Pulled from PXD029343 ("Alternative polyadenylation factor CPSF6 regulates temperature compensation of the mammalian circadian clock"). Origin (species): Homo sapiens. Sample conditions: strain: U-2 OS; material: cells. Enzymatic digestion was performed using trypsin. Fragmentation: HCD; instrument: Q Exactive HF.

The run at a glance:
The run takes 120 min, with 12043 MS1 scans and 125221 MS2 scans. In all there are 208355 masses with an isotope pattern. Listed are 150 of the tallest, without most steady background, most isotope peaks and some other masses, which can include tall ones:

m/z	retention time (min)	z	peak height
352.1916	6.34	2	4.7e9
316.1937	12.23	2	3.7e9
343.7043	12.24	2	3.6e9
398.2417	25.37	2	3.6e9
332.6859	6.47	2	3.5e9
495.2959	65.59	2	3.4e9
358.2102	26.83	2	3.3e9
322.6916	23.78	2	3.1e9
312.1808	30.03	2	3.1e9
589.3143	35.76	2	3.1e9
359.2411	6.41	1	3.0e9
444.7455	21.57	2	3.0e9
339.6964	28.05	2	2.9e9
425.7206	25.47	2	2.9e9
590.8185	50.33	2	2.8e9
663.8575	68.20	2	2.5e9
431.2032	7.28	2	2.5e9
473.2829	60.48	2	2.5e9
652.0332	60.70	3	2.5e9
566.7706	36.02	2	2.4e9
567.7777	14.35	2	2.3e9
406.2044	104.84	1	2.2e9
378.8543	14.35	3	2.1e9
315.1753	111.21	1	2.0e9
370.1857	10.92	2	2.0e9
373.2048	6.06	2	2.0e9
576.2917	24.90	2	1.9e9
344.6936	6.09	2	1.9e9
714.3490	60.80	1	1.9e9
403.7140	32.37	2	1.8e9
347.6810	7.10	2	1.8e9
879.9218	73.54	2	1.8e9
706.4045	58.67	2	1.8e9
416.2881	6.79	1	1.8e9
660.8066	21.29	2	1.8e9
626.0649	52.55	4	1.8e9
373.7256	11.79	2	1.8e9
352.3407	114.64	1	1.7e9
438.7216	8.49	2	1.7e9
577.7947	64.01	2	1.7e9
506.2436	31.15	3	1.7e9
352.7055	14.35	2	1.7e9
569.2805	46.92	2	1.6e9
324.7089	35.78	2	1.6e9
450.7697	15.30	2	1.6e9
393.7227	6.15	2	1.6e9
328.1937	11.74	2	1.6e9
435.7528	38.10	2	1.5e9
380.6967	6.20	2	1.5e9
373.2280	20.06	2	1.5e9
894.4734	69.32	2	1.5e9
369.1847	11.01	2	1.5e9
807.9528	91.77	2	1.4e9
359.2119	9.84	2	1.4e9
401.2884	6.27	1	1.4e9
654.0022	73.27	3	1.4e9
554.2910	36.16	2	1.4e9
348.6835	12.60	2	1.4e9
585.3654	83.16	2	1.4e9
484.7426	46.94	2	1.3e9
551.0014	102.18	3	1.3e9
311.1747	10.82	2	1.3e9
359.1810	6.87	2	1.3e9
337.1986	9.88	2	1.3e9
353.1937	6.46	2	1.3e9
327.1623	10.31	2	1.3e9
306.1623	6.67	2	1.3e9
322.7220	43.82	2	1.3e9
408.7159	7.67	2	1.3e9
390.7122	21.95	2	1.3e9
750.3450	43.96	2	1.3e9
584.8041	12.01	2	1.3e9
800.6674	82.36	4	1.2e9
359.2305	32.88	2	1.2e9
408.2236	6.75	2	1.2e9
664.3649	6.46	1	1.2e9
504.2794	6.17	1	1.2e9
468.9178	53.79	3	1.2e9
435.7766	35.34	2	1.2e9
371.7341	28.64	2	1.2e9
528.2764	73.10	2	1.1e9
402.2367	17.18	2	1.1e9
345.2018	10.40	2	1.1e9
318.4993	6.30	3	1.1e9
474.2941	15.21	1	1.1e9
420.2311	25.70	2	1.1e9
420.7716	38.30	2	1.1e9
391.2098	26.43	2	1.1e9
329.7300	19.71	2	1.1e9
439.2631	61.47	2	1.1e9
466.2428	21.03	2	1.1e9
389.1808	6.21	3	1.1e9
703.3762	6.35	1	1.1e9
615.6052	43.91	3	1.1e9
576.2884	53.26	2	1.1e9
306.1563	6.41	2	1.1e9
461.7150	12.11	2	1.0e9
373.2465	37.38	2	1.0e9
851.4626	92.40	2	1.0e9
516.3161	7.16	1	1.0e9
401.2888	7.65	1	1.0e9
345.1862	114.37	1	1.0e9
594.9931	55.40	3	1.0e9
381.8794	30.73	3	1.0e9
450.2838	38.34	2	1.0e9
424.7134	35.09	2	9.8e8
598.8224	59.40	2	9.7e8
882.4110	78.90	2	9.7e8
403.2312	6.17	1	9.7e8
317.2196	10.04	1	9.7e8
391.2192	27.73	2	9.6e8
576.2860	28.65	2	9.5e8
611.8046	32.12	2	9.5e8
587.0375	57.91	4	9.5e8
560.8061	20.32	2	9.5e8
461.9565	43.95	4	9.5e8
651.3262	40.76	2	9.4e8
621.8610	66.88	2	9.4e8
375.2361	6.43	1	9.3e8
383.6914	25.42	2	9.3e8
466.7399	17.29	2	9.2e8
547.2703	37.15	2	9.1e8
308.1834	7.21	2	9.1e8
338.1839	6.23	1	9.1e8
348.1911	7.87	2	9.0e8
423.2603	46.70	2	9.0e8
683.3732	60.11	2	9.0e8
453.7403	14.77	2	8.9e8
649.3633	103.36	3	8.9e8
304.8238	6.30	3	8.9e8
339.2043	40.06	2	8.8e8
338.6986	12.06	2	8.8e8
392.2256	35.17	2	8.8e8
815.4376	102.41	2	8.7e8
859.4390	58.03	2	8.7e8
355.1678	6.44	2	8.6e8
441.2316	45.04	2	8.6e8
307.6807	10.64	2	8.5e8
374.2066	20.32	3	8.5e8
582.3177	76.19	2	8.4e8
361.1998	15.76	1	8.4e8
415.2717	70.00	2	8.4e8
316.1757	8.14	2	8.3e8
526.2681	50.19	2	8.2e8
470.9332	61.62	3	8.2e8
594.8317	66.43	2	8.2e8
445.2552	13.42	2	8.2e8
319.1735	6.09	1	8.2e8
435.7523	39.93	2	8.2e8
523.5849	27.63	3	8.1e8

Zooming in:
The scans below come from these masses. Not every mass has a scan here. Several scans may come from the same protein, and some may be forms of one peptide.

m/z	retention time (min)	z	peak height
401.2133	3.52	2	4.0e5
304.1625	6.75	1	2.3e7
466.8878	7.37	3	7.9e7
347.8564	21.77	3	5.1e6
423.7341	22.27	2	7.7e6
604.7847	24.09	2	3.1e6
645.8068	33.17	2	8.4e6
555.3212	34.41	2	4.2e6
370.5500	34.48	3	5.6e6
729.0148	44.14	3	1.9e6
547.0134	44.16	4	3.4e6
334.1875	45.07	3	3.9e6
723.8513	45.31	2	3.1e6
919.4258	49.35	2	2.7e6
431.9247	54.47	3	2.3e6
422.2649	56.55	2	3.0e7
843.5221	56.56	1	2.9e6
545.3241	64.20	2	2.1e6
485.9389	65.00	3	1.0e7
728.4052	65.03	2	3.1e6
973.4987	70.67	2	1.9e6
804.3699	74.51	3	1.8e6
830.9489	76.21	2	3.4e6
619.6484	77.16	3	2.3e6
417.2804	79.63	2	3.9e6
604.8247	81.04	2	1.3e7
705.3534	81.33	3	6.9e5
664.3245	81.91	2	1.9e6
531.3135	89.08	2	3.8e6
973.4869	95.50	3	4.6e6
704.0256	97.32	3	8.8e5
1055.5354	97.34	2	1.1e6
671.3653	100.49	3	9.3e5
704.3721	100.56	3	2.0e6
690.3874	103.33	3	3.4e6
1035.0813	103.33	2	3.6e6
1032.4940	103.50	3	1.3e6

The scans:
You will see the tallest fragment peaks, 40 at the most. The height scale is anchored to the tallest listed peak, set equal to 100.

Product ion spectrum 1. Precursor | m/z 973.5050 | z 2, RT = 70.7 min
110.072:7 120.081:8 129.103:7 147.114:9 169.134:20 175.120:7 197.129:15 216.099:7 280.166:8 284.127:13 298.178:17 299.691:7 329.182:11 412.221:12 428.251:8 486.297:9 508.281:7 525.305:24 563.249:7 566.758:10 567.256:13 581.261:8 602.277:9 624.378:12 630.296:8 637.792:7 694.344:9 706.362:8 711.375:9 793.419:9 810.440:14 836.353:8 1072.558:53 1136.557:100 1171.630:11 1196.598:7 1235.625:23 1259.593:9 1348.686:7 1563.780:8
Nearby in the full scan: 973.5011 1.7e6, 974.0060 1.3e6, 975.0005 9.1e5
Peptide: GEPVTNLVPSM[+15.9949]VSLEETK (prob. 90%)
Source protein: Proteasome activator complex subunit 4 (PSME4, Q14997)
Annotation: 129.103 -> y1-H2O, 147.114 -> y1, 169.134 -> internal-PV-CO, 197.129 -> internal-PV, 216.099 -> internal-TN, 280.166 -> internal-PVT-H2O, 284.127 -> b3, 298.178 -> internal-PVT, 329.182 -> internal-TNL, 412.221 -> internal-PVTN, 428.251 -> internal-VTNL, 525.305 -> internal-PVTNL, 581.261 -> b6-NH3, 624.378 -> internal-PVTNLV, 694.344 -> b7-NH3, 706.362 -> y6, 711.375 -> b7, 793.419 -> b8-NH3, 810.440 -> b8, 1072.558 -> y10-CH4SO, 1136.557 -> y10, 1171.630 -> y11-CH4SO, 1235.625 -> y11, 1348.686 -> y12, 1563.780 -> y14

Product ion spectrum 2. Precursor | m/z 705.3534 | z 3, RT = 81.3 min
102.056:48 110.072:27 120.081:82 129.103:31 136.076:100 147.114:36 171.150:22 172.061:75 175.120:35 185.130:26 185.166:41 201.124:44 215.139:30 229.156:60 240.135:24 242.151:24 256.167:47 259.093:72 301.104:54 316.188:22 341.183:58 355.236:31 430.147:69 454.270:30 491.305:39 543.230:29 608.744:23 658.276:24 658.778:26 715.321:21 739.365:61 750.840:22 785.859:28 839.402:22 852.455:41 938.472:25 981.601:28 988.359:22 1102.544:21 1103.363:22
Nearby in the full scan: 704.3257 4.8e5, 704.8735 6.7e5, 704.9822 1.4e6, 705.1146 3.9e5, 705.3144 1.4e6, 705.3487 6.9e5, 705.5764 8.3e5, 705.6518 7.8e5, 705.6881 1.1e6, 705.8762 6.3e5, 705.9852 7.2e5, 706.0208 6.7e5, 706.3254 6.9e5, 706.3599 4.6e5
Peptide: VDVGGSEPASLSYLSFEGATK (prob. 60%) or something unlisted (prob. 40%)
Source protein: Exosome complex component RRP40 (EXOSC3, Q9NQT5), if the peptide is right
Annotation: 102.056 -> imm E, 120.081 -> imm F, 129.103 -> y1-H2O, 136.076 -> imm Y, 147.114 -> y1, 739.365 -> y7, 852.455 -> y8, 1102.544 -> y10

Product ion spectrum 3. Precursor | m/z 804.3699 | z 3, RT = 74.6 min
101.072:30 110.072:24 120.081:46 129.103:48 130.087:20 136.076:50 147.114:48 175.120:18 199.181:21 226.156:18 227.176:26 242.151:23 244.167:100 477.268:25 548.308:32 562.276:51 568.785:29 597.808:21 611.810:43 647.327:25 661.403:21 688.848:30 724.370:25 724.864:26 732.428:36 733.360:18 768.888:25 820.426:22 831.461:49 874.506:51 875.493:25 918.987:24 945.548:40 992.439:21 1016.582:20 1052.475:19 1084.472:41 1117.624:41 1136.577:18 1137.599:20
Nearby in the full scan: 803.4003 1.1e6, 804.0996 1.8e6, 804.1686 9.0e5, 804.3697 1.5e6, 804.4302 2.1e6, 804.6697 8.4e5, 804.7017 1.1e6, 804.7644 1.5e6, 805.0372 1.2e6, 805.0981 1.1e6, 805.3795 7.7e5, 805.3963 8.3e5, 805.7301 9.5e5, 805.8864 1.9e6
Peptide: SREDM[+15.9949]TEAEQIIFDHFSDPK (prob. 60%) or something unlisted (prob. 40%)
Source protein: Proteasome activator complex subunit 4 (PSME4, Q14997), if the peptide is right
Annotation: 101.072 -> imm Q, 110.072 -> imm H, 120.081 -> imm F, 129.103 -> y1-H2O, 130.087 -> y1-NH3, 147.114 -> y1, 226.156 -> y2-H2O, 244.167 -> y2, 992.439 -> y8, 1084.472 -> b18^2+

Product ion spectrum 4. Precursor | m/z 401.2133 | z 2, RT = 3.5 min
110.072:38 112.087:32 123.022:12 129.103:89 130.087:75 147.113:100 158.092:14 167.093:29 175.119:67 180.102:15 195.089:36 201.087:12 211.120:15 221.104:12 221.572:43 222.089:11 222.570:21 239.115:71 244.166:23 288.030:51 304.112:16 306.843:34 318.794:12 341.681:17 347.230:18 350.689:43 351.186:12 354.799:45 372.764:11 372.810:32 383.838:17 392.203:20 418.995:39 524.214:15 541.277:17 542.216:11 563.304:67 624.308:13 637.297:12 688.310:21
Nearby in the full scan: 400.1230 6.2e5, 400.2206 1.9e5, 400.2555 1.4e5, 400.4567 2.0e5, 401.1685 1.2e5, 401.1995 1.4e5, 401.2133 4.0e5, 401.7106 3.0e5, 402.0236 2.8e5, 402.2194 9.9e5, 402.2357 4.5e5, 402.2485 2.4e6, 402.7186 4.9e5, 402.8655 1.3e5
Peptide: THTDSIK (prob. 99%)
Source protein: Eukaryotic translation initiation factor 4E type 2 (EIF4E2, O60573)
Annotation: 110.072 -> imm H, 129.103 -> y1-H2O, 130.087 -> y1-NH3, 147.113 -> y1, 211.120 -> a2, 221.104 -> b2-H2O, 239.115 -> b2, 304.112 -> internal-TDS, 341.681 -> y6-H2O^2+, 347.230 -> y3, 350.689 -> y6^2+, 392.203 -> prec-H2O^2+, 524.214 -> b5-H2O, 542.216 -> b5, 563.304 -> y5, 637.297 -> b6-H2O

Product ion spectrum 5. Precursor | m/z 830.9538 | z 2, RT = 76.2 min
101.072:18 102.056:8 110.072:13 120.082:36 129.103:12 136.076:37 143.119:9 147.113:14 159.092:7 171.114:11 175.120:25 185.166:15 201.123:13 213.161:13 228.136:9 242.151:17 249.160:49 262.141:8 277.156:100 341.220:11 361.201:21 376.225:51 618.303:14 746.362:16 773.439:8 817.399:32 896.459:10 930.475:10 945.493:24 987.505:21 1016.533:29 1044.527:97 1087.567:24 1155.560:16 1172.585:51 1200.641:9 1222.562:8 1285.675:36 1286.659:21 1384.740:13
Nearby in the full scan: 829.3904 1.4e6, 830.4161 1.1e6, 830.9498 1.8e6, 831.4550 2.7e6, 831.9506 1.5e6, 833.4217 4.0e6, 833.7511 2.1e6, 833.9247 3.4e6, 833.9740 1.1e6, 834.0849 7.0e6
Peptide: LYVLQGGLAQQEWR (prob. 90%)
Source protein: Proteasome activator complex subunit 4 (PSME4, Q14997)
Annotation: 101.072 -> imm Q, 102.056 -> imm E, 136.076 -> imm Y, 143.119 -> internal-GL-CO, 159.092 -> imm W, 171.114 -> internal-GL, 175.120 -> y1, 185.166 -> internal-VL-CO, 213.161 -> internal-VL, 228.136 -> internal-GGL, 242.151 -> internal-LQ, 249.160 -> a2, 277.156 -> b2, 341.220 -> internal-VLQ, 361.201 -> y2, 376.225 -> b3, 618.303 -> y4, 746.362 -> y5, 817.399 -> y6, 930.475 -> y7, 987.505 -> y8, 1044.527 -> y9, 1155.560 -> y10-NH3, 1172.585 -> y10, 1285.675 -> y11, 1384.740 -> y12

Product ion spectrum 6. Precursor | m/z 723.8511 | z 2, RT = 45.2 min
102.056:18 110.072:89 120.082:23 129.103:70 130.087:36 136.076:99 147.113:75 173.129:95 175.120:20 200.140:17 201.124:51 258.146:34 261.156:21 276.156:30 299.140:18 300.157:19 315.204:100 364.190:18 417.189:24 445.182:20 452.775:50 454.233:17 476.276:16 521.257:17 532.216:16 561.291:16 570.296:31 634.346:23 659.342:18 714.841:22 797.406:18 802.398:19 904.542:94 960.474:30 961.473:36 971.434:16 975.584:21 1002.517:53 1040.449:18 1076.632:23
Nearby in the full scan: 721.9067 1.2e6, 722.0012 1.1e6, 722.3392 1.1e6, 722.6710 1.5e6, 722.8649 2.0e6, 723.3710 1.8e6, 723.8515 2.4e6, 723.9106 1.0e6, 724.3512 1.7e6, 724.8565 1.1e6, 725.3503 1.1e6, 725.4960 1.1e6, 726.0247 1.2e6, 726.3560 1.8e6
Peptide: GSYHSLYYSIEK (prob. 99%)
Source protein: Very-long-chain (3R)-3-hydroxyacyl-CoA dehydratase 2 (HACD2, Q6Y1H2)
Annotation: 102.056 -> imm E, 110.072 -> imm H, 129.103 -> y1-H2O, 130.087 -> y1-NH3, 136.076 -> imm Y, 147.113 -> y1, 173.129 -> internal-SL-CO, 201.124 -> internal-SL, 258.146 -> y2-H2O, 276.156 -> y2, 364.190 -> internal-SLY, 417.189 -> a4, 445.182 -> b4, 476.276 -> y4, 532.216 -> b5, 561.291 -> y9-H2O^2+, 570.296 -> y9^2+, 714.841 -> prec-H2O^2+, 802.398 -> y6, 971.434 -> b8, 1002.517 -> y8, 1040.449 -> b9-H2O

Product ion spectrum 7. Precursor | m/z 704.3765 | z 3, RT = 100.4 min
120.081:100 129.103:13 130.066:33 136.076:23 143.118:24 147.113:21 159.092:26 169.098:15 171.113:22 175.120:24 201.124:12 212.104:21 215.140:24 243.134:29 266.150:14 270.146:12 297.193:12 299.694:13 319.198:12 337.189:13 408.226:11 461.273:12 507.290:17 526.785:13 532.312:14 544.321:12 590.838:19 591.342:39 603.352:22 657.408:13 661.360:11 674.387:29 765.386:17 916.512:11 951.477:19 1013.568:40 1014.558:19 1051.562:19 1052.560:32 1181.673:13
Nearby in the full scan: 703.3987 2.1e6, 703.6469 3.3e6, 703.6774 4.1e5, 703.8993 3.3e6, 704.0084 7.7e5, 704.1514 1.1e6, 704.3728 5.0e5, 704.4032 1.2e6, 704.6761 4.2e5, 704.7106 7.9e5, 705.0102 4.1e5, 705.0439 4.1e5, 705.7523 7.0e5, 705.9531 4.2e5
Peptide: TEHLGLNWFPNSVENILK (prob. 90%)
Source protein: Proteasome activator complex subunit 4 (PSME4, Q14997)
Annotation: 120.081 -> imm F, 129.103 -> y1-H2O, 147.113 -> y1, 159.092 -> imm W, 507.290 -> y9^2+, 765.386 -> b7, 916.512 -> y8, 951.477 -> b8, 1013.568 -> y9
Another precursor seems to contribute: AVTPPM[+15.9949]PLLTPATPGGLPPAAAVAAAAATAK [z=4] - 171.113 -> b2, 319.198 -> y3, 461.273 -> y5, 532.312 -> y6, 603.352 -> y7, 674.387 -> y8

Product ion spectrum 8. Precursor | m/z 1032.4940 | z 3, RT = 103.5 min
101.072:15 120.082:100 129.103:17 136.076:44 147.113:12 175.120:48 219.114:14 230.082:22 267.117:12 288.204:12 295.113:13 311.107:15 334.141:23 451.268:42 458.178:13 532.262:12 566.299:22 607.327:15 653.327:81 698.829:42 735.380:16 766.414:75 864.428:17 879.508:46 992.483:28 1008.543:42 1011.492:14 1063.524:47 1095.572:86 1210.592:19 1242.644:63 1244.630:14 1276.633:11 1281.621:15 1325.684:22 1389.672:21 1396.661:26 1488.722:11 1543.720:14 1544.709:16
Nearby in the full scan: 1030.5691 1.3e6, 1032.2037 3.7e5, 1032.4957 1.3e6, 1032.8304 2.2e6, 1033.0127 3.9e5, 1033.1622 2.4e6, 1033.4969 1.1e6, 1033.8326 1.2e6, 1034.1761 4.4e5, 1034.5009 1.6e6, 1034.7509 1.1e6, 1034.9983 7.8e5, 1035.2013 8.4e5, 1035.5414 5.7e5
Peptide: IDQLHQEQAFADFYM[+15.9949]FSELLSDYIR (prob. 99%)
Source protein: Sorting nexin-2 (SNX2, O60749)
Annotation: 101.072 -> imm Q, 120.082 -> imm F, 136.076 -> imm Y, 175.120 -> y1, 219.114 -> internal-AF, 267.117 -> internal-M[+15.9949]F-CO, 288.204 -> y2, 295.113 -> internal-M[+15.9949]F, 311.107 -> internal-YM[+15.9949], 334.141 -> internal-FAD, 451.268 -> y3, 458.178 -> internal-FYM[+15.9949], 532.262 -> b9^2+, 566.299 -> y4, 607.327 -> b5, 653.327 -> y5, 698.829 -> b12^2+, 735.380 -> b6, 766.414 -> y6, 864.428 -> b7, 879.508 -> y7, 992.483 -> b8, 1008.543 -> y8, 1063.524 -> b9, 1095.572 -> y9, 1210.592 -> b10, 1242.644 -> y10, 1281.621 -> b11, 1325.684 -> y11-CH4SO, 1389.672 -> y11, 1396.661 -> b12, 1543.720 -> b13

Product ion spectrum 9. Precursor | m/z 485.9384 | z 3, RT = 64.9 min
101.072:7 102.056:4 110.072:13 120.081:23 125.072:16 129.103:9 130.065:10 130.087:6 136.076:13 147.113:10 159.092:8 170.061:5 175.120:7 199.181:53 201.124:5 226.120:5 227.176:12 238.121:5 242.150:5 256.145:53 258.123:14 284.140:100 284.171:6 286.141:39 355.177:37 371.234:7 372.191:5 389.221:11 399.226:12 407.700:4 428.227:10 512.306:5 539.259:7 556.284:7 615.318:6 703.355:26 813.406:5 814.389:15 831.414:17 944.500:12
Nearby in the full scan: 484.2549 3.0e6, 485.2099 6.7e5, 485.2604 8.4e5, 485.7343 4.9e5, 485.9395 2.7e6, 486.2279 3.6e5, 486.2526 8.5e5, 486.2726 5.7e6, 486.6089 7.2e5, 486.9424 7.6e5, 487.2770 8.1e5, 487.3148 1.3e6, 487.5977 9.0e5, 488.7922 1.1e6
Peptide: IIGDLLQFQGSHK (prob. 99%)
Source protein: Proteasome activator complex subunit 4 (PSME4, Q14997)
Annotation: 101.072 -> imm Q, 110.072 -> imm H, 120.081 -> imm F, 129.103 -> y1-H2O, 130.087 -> y1-NH3, 147.113 -> y1, 199.181 -> a2, 227.176 -> b2, 242.150 -> internal-LQ, 284.171 -> y2, 286.141 -> internal-IGD, 389.221 -> internal-LQF, 399.226 -> b4, 407.700 -> y7-NH3^2+, 428.227 -> y4, 512.306 -> b5, 539.259 -> y5-NH3, 556.284 -> y5, 615.318 -> y11^2+, 703.355 -> y6, 813.406 -> y7-H2O, 814.389 -> y7-NH3, 831.414 -> y7, 944.500 -> y8

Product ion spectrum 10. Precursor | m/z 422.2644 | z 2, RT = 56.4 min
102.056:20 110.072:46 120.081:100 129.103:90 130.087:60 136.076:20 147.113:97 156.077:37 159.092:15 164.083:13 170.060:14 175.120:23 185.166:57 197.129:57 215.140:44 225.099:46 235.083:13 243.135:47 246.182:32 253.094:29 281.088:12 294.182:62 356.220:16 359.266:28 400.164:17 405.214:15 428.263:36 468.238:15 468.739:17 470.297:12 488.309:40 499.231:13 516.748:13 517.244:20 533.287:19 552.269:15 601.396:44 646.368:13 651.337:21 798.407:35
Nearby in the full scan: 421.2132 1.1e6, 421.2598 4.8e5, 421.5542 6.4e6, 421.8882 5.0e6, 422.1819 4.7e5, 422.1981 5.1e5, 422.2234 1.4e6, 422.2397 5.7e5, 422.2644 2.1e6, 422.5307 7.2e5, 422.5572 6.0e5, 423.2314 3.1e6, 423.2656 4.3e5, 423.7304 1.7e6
Peptide: ELLEIVK (prob. 85%) or something unlisted (prob. 15%)
Source protein: S-adenosylmethionine synthase isoform type-2 (MAT2A, P31153)
Annotation: 102.056 -> a1, 129.103 -> y1-H2O, 130.087 -> y1-NH3, 147.113 -> y1, 215.140 -> a2, 243.135 -> b2, 246.182 -> y2, 356.220 -> b3, 359.266 -> y3, 470.297 -> y4-H2O, 488.309 -> y4, 601.396 -> y5

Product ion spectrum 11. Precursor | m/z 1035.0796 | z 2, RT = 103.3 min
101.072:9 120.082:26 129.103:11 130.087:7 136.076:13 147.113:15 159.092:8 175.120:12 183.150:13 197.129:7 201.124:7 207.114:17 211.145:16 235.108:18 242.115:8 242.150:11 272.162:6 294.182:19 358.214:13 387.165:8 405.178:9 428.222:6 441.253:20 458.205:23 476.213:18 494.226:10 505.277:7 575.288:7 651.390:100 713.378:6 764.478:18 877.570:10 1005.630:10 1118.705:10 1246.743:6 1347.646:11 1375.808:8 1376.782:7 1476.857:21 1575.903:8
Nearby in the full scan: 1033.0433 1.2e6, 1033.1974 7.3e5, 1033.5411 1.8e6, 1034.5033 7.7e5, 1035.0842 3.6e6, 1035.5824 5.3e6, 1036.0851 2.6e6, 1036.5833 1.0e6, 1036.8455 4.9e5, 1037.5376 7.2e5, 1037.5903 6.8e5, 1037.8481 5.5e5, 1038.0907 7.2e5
Peptide: SFSTAVTEQLQLLPLFFK (prob. 99%)
Source protein: Proteasome activator complex subunit 4 (PSME4, Q14997)
Annotation: 101.072 -> imm Q, 120.082 -> imm F, 129.103 -> y1-H2O, 130.087 -> y1-NH3, 147.113 -> y1, 183.150 -> internal-LP-CO, 201.124 -> internal-VT, 207.114 -> a2, 211.145 -> internal-LP, 235.108 -> b2, 242.150 -> internal-QL, 272.162 -> internal-TAV, 294.182 -> y2, 358.214 -> internal-PLF, 405.178 -> b4-H2O, 441.253 -> y3, 476.213 -> b5-H2O, 494.226 -> b5, 575.288 -> b6-H2O, 651.390 -> y5, 764.478 -> y6, 877.570 -> y7, 1005.630 -> y8, 1118.705 -> y9, 1246.743 -> y10, 1375.808 -> y11, 1476.857 -> y12, 1575.903 -> y13

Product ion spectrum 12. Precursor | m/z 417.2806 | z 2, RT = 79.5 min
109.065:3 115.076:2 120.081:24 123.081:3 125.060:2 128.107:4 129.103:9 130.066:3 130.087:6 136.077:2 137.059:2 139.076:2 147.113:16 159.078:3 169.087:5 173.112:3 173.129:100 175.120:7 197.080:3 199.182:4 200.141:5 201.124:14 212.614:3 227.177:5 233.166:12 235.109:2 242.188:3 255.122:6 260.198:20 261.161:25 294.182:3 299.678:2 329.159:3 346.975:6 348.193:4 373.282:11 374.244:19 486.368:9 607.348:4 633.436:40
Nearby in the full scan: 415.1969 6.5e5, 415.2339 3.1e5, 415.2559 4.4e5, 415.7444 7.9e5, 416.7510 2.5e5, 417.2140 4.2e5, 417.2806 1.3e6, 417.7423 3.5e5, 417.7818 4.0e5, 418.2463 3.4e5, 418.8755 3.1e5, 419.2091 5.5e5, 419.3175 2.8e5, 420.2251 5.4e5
Peptide: SLFLIIK (prob. 98%)
Source protein: Proteasome activator complex subunit 4 (PSME4, Q14997) (or a close relative)
Annotation: 120.081 -> imm F, 129.103 -> y1-H2O, 130.087 -> y1-NH3, 147.113 -> y1, 173.129 -> a2, 199.182 -> internal-LI-CO, 201.124 -> b2, 227.177 -> internal-LI, 233.166 -> internal-LF-CO, 242.188 -> y2-H2O, 260.198 -> y2, 261.161 -> internal-LF, 348.193 -> b3, 373.282 -> y3, 374.244 -> internal-LFL, 486.368 -> y4, 633.436 -> y5

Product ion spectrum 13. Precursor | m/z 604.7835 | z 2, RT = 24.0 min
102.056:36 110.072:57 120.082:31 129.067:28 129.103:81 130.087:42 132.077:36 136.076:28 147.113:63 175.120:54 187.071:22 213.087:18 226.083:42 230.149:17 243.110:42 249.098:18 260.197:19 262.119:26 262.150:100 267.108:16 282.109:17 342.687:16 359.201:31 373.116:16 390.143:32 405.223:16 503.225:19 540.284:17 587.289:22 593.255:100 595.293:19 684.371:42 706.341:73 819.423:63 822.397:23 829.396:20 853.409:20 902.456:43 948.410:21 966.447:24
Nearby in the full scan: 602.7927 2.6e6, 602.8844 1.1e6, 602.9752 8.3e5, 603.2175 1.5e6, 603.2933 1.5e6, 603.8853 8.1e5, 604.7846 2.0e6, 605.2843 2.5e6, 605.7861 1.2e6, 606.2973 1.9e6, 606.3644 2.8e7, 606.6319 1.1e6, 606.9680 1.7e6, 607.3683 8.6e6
Peptide: NQM[+15.9949]LISEDSR (prob. 99%)
Source protein: Inactive tyrosine-protein kinase 7 (PTK7, Q13308)
Annotation: 102.056 -> imm E, 175.120 -> y1, 226.083 -> b2-NH3, 243.110 -> b2, 262.150 -> y2, 373.116 -> b3-NH3, 390.143 -> b3, 503.225 -> b4, 593.255 -> y5, 706.341 -> y6, 819.423 -> y7, 902.456 -> y8-CH4SO, 966.447 -> y8

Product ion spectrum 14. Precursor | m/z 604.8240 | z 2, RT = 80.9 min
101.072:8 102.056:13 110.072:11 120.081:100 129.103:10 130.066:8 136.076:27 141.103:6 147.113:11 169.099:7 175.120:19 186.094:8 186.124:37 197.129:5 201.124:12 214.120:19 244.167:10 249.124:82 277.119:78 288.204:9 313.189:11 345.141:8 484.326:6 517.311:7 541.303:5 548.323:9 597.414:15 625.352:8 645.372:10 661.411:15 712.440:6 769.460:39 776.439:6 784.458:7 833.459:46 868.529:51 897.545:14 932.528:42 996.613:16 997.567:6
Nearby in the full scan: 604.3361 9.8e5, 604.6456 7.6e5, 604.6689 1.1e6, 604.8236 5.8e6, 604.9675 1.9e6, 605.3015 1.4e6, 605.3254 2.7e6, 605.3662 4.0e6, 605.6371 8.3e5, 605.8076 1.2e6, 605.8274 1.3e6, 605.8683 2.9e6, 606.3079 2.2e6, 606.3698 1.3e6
Peptide: FEVGDIM[+15.9949]LIR (prob. 99%)
Source protein: Purine nucleoside phosphorylase (PNP, P00491)
Annotation: 102.056 -> imm E, 120.081 -> imm F, 175.120 -> y1, 249.124 -> a2, 277.119 -> b2, 288.204 -> y2, 484.326 -> y4-CH4SO, 548.323 -> y4, 597.414 -> y5-CH4SO, 661.411 -> y5, 712.440 -> y6-CH4SO, 769.460 -> y7-CH4SO, 776.439 -> y6, 833.459 -> y7, 868.529 -> y8-CH4SO, 932.528 -> y8, 997.567 -> y9-CH4SO
Another precursor seems to contribute: NVVLDALQLPK [z=2] - 147.113 -> y1, 214.120 -> b2, 244.167 -> y2, 313.189 -> b3, 541.303 -> b5, 784.458 -> y7, 897.545 -> y8, 996.613 -> y9

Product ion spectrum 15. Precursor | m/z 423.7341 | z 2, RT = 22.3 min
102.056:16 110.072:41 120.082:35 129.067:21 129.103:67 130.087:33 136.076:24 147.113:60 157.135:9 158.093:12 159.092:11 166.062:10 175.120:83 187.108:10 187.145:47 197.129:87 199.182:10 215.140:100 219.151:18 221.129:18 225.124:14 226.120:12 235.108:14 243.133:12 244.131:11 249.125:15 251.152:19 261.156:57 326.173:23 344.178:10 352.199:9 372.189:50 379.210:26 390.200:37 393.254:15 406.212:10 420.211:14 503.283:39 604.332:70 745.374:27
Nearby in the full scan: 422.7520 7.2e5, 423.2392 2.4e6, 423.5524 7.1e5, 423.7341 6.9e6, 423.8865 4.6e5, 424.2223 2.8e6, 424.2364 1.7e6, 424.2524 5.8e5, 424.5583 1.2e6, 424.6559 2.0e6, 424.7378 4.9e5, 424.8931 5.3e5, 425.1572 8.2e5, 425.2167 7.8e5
Peptide: EITLENK (prob. 98%)
Source protein: Ubiquitin-like-conjugating enzyme ATG3 (ATG3, Q9NT62)
Annotation: 102.056 -> a1, 129.103 -> y1-H2O, 130.087 -> y1-NH3, 147.113 -> y1, 215.140 -> a2, 225.124 -> b2-H2O, 243.133 -> b2, 244.131 -> y2-NH3, 261.156 -> y2, 326.173 -> b3-H2O, 372.189 -> y3-H2O, 390.200 -> y3, 503.283 -> y4, 604.332 -> y5

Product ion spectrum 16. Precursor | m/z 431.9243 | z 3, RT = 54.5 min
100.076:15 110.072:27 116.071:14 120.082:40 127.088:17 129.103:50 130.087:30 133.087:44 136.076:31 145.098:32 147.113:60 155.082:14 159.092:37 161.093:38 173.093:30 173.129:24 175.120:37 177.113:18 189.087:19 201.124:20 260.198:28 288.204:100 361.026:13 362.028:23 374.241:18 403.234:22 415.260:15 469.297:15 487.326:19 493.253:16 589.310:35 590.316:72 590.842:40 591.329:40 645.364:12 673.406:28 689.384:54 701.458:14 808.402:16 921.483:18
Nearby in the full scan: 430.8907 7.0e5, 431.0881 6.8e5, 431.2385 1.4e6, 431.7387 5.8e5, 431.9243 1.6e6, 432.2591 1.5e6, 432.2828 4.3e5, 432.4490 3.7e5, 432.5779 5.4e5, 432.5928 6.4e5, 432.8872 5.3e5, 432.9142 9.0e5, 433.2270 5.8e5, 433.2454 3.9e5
Peptide: IGADHVQSLLLK (prob. 99%)
Source protein: Transcription initiation factor TFIID subunit 6 (TAF6, P49848)
Annotation: 110.072 -> imm H, 129.103 -> y1-H2O, 130.087 -> y1-NH3, 147.113 -> y1, 260.198 -> y2, 469.297 -> y8^2+, 590.842 -> y11^2+, 701.458 -> y6, 808.402 -> b8, 921.483 -> b9

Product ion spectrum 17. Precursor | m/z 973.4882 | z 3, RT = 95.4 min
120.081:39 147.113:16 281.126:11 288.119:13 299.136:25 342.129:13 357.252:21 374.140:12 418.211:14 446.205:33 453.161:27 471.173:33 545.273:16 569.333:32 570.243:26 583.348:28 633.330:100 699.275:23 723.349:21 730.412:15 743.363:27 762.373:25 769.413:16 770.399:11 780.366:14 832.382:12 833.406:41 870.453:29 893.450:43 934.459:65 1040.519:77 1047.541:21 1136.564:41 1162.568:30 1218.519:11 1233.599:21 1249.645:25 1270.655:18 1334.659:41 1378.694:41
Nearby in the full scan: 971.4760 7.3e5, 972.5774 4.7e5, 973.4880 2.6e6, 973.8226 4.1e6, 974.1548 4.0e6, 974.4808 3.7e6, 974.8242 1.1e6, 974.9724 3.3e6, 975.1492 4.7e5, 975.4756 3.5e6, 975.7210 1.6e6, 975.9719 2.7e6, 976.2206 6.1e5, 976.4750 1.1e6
Peptide: GETHQGIGLFPSNFVTADLTAEPEM[+15.9949]IK (prob. 99%)
Source protein: Signal transducing adapter molecule 1 (STAM, Q92783)
Annotation: 120.081 -> imm F, 147.113 -> y1, 281.126 -> internal-PSN-H2O, 288.119 -> b3, 299.136 -> internal-PSN, 374.140 -> internal-PEM[+15.9949], 446.205 -> internal-FPSN, 545.273 -> internal-PSNFV, 569.333 -> y5-CH4SO, 633.330 -> y5, 723.349 -> b7, 743.363 -> b14^2+, 762.373 -> y6, 769.413 -> y7-CH4SO, 780.366 -> b8, 833.406 -> y7, 893.450 -> b9, 934.459 -> y8, 1040.519 -> b10, 1047.541 -> y9, 1162.568 -> y10, 1233.599 -> y11, 1270.655 -> y12-CH4SO, 1334.659 -> y12

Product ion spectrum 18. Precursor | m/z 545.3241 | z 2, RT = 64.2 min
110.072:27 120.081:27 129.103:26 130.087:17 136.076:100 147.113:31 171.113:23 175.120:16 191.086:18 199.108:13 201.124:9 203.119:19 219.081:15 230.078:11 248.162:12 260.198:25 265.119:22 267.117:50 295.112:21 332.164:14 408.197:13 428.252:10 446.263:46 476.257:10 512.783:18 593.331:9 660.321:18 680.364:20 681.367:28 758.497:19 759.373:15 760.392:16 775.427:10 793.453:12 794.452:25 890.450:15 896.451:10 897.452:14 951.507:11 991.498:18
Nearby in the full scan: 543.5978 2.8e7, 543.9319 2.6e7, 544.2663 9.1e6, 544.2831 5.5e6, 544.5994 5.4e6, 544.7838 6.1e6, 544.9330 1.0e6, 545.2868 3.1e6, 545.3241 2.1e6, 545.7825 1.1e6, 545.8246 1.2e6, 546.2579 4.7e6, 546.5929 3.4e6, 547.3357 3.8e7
Peptide: M[+15.9949]AISAVAGILK (prob. 90%)
Source protein: Proteasome activator complex subunit 4 (PSME4, Q14997)
Annotation: 129.103 -> y1-H2O, 130.087 -> y1-NH3, 147.113 -> y1, 191.086 -> a2, 219.081 -> b2, 260.198 -> y2, 332.164 -> b3
Another precursor seems to contribute: M[+15.9949]FLSFPTTK [z=2] - 248.162 -> y2, 295.112 -> b2, 408.197 -> b3, 446.263 -> y4, 593.331 -> y5, 680.364 -> y6

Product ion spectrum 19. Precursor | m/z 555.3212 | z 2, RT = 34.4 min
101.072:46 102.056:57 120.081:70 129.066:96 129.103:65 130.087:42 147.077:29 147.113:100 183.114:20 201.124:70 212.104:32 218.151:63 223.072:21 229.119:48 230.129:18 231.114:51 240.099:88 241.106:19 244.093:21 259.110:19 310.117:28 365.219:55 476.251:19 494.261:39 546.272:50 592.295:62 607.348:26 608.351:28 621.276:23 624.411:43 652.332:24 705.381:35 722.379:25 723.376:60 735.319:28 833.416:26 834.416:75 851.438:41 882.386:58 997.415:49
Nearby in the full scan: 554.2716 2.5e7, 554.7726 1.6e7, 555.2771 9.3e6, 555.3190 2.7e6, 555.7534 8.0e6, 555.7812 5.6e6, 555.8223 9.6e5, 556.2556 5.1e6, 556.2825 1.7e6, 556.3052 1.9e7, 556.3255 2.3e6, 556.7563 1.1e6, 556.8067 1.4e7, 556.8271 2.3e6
Peptide: GDHVIGIVTAK (prob. 90%)
Source protein: Exosome complex component RRP40 (EXOSC3, Q9NQT5)
Annotation: 129.103 -> y1-H2O, 130.087 -> y1-NH3, 147.113 -> y1, 201.124 -> y2-NH3, 218.151 -> y2, 310.117 -> b3

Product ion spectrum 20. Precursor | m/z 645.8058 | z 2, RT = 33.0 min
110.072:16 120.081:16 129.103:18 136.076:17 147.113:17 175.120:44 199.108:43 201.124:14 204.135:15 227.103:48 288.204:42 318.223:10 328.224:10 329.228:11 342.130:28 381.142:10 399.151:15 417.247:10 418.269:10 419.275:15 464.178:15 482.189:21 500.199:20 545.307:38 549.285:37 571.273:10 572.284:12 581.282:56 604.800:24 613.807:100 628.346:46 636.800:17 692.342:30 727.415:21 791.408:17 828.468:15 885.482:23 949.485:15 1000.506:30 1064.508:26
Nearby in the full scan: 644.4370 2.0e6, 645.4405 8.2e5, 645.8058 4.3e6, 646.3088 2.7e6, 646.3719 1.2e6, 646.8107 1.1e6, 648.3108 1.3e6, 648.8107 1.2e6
Peptide: unassigned

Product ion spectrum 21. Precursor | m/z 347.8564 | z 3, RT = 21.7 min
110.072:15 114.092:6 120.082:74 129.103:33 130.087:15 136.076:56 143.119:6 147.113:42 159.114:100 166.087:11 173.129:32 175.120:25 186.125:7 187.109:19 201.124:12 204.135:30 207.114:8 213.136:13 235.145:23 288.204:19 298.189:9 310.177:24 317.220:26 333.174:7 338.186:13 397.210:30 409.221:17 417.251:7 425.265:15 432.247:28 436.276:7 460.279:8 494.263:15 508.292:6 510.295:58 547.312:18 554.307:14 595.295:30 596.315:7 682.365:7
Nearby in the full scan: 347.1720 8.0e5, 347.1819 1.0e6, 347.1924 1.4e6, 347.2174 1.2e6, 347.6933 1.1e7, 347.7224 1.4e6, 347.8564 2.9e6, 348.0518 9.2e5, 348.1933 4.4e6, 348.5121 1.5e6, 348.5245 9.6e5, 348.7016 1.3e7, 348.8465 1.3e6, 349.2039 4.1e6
Peptide: VM[+15.9949]LQHELR (prob. 90%)
Source protein: Proteasome activator complex subunit 4 (PSME4, Q14997)
Annotation: 110.072 -> imm H, 175.120 -> y1, 288.204 -> y2, 333.174 -> y5-NH3^2+, 417.251 -> y3, 554.307 -> y4, 682.365 -> y5

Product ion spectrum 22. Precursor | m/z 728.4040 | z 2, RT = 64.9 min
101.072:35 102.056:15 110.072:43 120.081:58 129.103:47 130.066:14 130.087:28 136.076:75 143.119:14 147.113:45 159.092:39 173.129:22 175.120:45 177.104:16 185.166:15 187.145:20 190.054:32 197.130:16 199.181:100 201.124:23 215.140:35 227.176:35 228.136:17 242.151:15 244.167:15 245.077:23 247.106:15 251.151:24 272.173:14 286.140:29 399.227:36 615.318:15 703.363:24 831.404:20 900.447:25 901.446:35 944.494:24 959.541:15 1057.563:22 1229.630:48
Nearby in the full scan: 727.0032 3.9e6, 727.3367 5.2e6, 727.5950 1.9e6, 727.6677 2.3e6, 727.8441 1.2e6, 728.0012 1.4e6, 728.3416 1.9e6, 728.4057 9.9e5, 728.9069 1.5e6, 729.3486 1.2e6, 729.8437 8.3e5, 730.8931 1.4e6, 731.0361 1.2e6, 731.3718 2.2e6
Same neutral mass as scan 9, in a different charge state and at about the same time. Recurring here: scan 9's b2, b4, y1, y6, y7, y8 and y11^2+.
Peptide: IIGDLLQFQGSHK (prob. 99%)
Source protein: Proteasome activator complex subunit 4 (PSME4, Q14997)
Annotation: 101.072 -> imm Q, 110.072 -> imm H, 120.081 -> imm F, 129.103 -> y1-H2O, 130.087 -> y1-NH3, 147.113 -> y1, 199.181 -> a2, 227.176 -> b2, 242.151 -> internal-LQ, 286.140 -> internal-IGD, 399.227 -> b4, 615.318 -> y11^2+, 703.363 -> y6, 831.404 -> y7, 944.494 -> y8, 1057.563 -> y9, 1229.630 -> y11

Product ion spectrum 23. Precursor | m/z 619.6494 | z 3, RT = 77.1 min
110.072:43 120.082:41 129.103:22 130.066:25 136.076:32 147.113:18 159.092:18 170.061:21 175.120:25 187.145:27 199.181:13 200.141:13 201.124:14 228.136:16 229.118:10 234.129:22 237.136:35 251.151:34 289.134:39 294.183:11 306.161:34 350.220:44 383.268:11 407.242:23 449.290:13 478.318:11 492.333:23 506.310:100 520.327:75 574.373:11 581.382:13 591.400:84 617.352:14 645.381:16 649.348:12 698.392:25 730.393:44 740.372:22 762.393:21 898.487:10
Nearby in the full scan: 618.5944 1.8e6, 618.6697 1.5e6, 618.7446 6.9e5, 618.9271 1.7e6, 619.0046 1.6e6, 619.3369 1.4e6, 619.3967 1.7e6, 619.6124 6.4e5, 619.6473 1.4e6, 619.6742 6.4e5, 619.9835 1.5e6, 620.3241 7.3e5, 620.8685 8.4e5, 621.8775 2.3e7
Peptide: WFPEGPTHM[+15.9949]LPLLM[+15.9949]R (prob. 90%)
Source protein: Proteasome activator complex subunit 4 (PSME4, Q14997)
Annotation: 110.072 -> imm H, 120.082 -> imm F, 159.092 -> imm W, 175.120 -> y1, 306.161 -> a2, 645.381 -> y5, 649.348 -> y11^2+, 730.393 -> y13-CH4SO^2+, 762.393 -> y13^2+

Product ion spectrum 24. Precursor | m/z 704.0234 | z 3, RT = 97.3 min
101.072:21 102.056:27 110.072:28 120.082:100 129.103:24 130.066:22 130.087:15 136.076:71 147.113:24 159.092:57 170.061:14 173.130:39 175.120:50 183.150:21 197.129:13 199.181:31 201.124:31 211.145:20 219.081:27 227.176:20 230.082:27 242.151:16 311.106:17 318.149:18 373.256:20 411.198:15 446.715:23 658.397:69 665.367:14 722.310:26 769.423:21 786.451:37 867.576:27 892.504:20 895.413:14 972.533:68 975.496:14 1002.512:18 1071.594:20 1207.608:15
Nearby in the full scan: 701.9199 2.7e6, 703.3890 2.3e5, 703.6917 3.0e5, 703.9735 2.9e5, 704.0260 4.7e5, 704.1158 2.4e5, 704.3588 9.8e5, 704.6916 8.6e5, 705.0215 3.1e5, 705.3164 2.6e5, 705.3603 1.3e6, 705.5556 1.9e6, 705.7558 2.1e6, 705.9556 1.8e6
Peptide: YM[+15.9949]ASGPVVAM[+15.9949]VWQGLDVVR (prob. 90%)
Source protein: Nucleoside diphosphate kinase 3 (NME3, Q13232)
Annotation: 101.072 -> imm Q, 136.076 -> imm Y, 159.092 -> imm W, 175.120 -> y1, 311.106 -> b2, 318.149 -> internal-VAM[+15.9949], 373.256 -> y3, 658.397 -> y6, 722.310 -> b7, 769.423 -> y7-NH3, 786.451 -> y7, 972.533 -> y8, 1071.594 -> y9

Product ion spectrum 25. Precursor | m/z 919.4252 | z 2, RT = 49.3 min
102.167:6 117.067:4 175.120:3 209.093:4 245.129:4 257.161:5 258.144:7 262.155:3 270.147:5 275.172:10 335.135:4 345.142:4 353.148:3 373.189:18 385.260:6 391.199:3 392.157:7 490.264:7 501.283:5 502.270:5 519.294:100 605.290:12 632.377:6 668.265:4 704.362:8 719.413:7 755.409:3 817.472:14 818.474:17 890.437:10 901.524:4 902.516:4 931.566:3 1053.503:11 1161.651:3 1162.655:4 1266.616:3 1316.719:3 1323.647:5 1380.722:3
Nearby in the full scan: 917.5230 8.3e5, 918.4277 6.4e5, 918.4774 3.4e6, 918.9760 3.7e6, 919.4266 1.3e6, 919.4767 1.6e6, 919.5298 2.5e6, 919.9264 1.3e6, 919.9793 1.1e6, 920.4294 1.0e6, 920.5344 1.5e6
Peptide: EPGSGSGGGVYWVDSQQK (prob. 90%)
Source protein: Exosome complex component RRP40 (EXOSC3, Q9NQT5)
Annotation: 209.093 -> b2-H2O, 257.161 -> y2-H2O, 258.144 -> y2-NH3, 275.172 -> y2, 353.148 -> b4-H2O, 490.264 -> y4, 605.290 -> y5, 668.265 -> b9-H2O, 704.362 -> y6, 890.437 -> y7, 1053.503 -> y8, 1266.616 -> y11, 1323.647 -> y12

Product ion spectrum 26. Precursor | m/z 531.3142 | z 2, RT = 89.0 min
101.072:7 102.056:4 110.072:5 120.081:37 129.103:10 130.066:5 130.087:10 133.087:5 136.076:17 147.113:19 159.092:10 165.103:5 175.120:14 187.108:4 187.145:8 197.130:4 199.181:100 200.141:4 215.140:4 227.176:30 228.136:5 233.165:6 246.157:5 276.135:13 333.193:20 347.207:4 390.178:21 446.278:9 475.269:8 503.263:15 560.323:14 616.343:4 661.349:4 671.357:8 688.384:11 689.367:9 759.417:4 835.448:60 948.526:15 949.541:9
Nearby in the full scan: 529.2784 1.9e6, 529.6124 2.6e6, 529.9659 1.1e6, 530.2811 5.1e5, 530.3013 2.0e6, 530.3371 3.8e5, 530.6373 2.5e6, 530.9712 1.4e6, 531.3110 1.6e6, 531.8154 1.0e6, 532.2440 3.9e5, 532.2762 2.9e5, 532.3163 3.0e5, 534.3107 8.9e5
Peptide: LLFQNLWK (prob. 99%)
Source protein: Eukaryotic translation initiation factor 4E type 2 (EIF4E2, O60573)
Annotation: 101.072 -> imm Q, 120.081 -> imm F, 129.103 -> y1-H2O, 130.087 -> y1-NH3, 147.113 -> y1, 159.092 -> imm W, 199.181 -> a2, 200.141 -> internal-NL-CO, 227.176 -> b2, 228.136 -> internal-NL, 276.135 -> internal-FQ, 333.193 -> y2, 390.178 -> internal-FQN, 446.278 -> y3, 503.263 -> internal-LFQN, 560.323 -> y4, 616.343 -> b5, 671.357 -> y5-NH3, 688.384 -> y5, 835.448 -> y6, 948.526 -> y7

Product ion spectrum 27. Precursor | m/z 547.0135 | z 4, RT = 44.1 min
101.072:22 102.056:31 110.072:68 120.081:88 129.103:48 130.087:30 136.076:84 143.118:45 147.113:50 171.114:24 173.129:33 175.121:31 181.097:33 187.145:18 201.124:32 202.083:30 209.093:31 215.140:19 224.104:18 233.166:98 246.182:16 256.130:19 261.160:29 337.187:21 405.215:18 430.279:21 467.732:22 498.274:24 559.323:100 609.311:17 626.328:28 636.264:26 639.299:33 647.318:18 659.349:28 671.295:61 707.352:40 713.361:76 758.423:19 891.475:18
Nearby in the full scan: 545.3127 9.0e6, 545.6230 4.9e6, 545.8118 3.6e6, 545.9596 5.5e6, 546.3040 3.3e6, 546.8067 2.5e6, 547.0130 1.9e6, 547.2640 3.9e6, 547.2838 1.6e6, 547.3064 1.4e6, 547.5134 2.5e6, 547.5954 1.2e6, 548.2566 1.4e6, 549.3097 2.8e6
Peptide: QPLTVEHM[+15.9949]YEDISQDHVK (prob. 90%)
Source protein: Ubiquitin-like-conjugating enzyme ATG3 (ATG3, Q9NT62)
Annotation: 101.072 -> a1, 102.056 -> imm E, 110.072 -> imm H, 129.103 -> y1-H2O, 130.087 -> y1-NH3, 136.076 -> imm Y, 147.113 -> y1, 209.093 -> b2-NH3, 246.182 -> y2, 405.215 -> y7-NH3^2+, 467.732 -> b8-H2O^2+, 498.274 -> y4, 626.328 -> y5, 671.295 -> b11-H2O^2+, 713.361 -> y6

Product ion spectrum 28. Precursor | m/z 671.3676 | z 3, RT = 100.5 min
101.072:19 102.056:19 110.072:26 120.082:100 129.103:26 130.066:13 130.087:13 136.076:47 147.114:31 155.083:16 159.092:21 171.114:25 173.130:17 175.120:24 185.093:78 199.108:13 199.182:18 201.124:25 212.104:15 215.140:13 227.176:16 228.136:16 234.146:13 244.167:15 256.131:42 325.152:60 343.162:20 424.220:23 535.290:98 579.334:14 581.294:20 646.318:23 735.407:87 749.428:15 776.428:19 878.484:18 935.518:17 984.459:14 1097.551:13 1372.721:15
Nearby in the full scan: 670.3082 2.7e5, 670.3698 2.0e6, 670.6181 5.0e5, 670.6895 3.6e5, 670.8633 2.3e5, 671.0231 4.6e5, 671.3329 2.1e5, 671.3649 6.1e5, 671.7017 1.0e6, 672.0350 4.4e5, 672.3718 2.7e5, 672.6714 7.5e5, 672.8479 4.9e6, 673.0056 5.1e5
Peptide: [+42.0106]-AAASVTPPGSLELLQPGFSK (prob. 90%)
Source protein: TNF receptor-associated factor 2 (TRAF2, Q12933)
Annotation: 101.072 -> imm Q, 102.056 -> imm E, 120.082 -> imm F, 129.103 -> y1-H2O, 130.087 -> y1-NH3, 147.114 -> y1, 155.083 -> internal-PG, 171.114 -> internal-TP-CO, 173.130 -> internal-VT-CO, 185.093 -> b2, 199.108 -> internal-TP, 199.182 -> internal-LL-CO, 201.124 -> internal-VT, 227.176 -> internal-LL, 228.136 -> a3, 234.146 -> y2, 256.131 -> b3, 325.152 -> b4-H2O, 343.162 -> b4, 424.220 -> b5-H2O, 535.290 -> y5, 581.294 -> internal-PPGSLE, 646.318 -> y6-NH3, 735.407 -> y14^2+, 776.428 -> y7

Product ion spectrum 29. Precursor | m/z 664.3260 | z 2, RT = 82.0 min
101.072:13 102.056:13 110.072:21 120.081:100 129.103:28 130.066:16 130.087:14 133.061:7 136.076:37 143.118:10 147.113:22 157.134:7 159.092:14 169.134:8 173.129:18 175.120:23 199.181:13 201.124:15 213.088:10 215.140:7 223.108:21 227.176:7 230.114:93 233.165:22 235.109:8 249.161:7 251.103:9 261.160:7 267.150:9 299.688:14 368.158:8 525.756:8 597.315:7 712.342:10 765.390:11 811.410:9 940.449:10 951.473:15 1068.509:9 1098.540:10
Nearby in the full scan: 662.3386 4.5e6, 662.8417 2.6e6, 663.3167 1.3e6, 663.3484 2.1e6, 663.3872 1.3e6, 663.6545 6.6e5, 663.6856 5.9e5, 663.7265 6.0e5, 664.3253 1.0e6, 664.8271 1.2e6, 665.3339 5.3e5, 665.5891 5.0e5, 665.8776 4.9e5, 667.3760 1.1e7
Peptide: TEHLGLNWFPN (prob. 99%)
Source protein: Proteasome activator complex subunit 4 (PSME4, Q14997)
Annotation: 102.056 -> imm E, 110.072 -> imm H, 120.081 -> imm F, 133.061 -> y1, 159.092 -> imm W, 213.088 -> b2-H2O, 230.114 -> y2, 368.158 -> b3, 765.390 -> b7, 951.473 -> b8, 1098.540 -> b9

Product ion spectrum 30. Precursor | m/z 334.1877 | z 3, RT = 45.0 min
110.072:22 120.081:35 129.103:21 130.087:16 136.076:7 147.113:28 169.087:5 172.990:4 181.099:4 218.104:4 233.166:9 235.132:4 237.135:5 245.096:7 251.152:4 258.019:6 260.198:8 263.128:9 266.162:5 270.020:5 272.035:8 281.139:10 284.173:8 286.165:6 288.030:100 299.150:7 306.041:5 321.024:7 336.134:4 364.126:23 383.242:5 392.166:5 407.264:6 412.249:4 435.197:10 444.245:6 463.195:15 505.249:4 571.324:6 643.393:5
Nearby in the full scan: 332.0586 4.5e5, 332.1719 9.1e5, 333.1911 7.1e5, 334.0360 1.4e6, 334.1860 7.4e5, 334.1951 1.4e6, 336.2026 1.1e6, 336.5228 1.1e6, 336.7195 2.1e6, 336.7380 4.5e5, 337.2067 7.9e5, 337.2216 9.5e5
Peptide: EDHVLFIK (prob. 90%)
Source protein: Proteasome activator complex subunit 4 (PSME4, Q14997)
Annotation: 110.072 -> imm H, 120.081 -> imm F, 129.103 -> y1-H2O, 130.087 -> y1-NH3, 147.113 -> y1, 260.198 -> y2, 364.126 -> b3-H2O, 407.264 -> y3, 463.195 -> b4-H2O

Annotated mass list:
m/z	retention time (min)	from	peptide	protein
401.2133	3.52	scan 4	THTDSIK	EIF4E2
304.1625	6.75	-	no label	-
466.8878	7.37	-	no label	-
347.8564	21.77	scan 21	VM[+15.9949]LQHELR	PSME4
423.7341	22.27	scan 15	EITLENK	ATG3
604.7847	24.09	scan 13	NQM[+15.9949]LISEDSR	PTK7
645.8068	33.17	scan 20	no label	-
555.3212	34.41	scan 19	GDHVIGIVTAK	EXOSC3
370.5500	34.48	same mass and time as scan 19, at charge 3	GDHVIGIVTAK	EXOSC3
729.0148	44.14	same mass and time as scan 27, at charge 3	QPLTVEHM[+15.9949]YEDISQDHVK	ATG3
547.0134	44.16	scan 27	QPLTVEHM[+15.9949]YEDISQDHVK	ATG3
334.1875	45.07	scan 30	EDHVLFIK	PSME4
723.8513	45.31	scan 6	GSYHSLYYSIEK	HACD2
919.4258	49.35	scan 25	EPGSGSGGGVYWVDSQQK	EXOSC3
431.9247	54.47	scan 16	IGADHVQSLLLK	TAF6
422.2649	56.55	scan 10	ELLEIVK	MAT2A
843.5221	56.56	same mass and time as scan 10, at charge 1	ELLEIVK	MAT2A
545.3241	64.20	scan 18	M[+15.9949]AISAVAGILK	PSME4
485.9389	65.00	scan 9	IIGDLLQFQGSHK	PSME4
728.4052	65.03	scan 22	IIGDLLQFQGSHK	PSME4
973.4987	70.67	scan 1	GEPVTNLVPSM[+15.9949]VSLEETK	PSME4
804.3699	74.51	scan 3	SREDM[+15.9949]TEAEQIIFDHFSDPK (uncertain)	PSME4, if the peptide is right
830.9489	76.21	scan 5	LYVLQGGLAQQEWR	PSME4
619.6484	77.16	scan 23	WFPEGPTHM[+15.9949]LPLLM[+15.9949]R	PSME4
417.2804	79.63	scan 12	SLFLIIK	PSME4 (or a close relative)
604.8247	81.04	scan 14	FEVGDIM[+15.9949]LIR	PNP
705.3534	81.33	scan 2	VDVGGSEPASLSYLSFEGATK (uncertain)	EXOSC3, if the peptide is right
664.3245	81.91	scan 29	TEHLGLNWFPN	PSME4
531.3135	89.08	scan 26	LLFQNLWK	EIF4E2
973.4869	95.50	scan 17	GETHQGIGLFPSNFVTADLTAEPEM[+15.9949]IK	STAM
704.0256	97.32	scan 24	YM[+15.9949]ASGPVVAM[+15.9949]VWQGLDVVR	NME3
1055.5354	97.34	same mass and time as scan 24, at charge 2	YM[+15.9949]ASGPVVAM[+15.9949]VWQGLDVVR	NME3
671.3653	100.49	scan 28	[+42.0106]-AAASVTPPGSLELLQPGFSK	TRAF2
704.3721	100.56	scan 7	TEHLGLNWFPNSVENILK	PSME4
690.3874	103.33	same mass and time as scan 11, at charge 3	SFSTAVTEQLQLLPLFFK	PSME4
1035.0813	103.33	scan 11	SFSTAVTEQLQLLPLFFK	PSME4
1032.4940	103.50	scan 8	IDQLHQEQAFADFYM[+15.9949]FSELLSDYIR	SNX2

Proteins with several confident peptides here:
- Scans 1, 5, 7, 9, 11, 12, 18, 21, 22, 23, 29 and 30: 11 peptides of Proteasome activator complex subunit 4 (PSME4, Q14997). These scans cover residues 93-100, 157-174, 473-487, 833-850, 889-908, 944-951, 1203-1213, 1465-1478 and 1588-1605 of its 1843 residues. 1 of the peptides could also come from a close relative. Scan 3 may belong here too.
- Scans 4 and 26: 2 peptides of Eukaryotic translation initiation factor 4E type 2 (EIF4E2, O60573). These scans cover residues 216-222 and 232-239 of its 245 residues.
- Scans 15 and 27: 2 peptides of Ubiquitin-like-conjugating enzyme ATG3 (ATG3, Q9NT62). These scans cover residues 125-131 and 225-242 of its 314 residues.
- Scans 19 and 25: 2 peptides of Exosome complex component RRP40 (EXOSC3, Q9NQT5). These scans cover residues 90-107 and 114-124 of its 275 residues. Scan 2 may belong here too.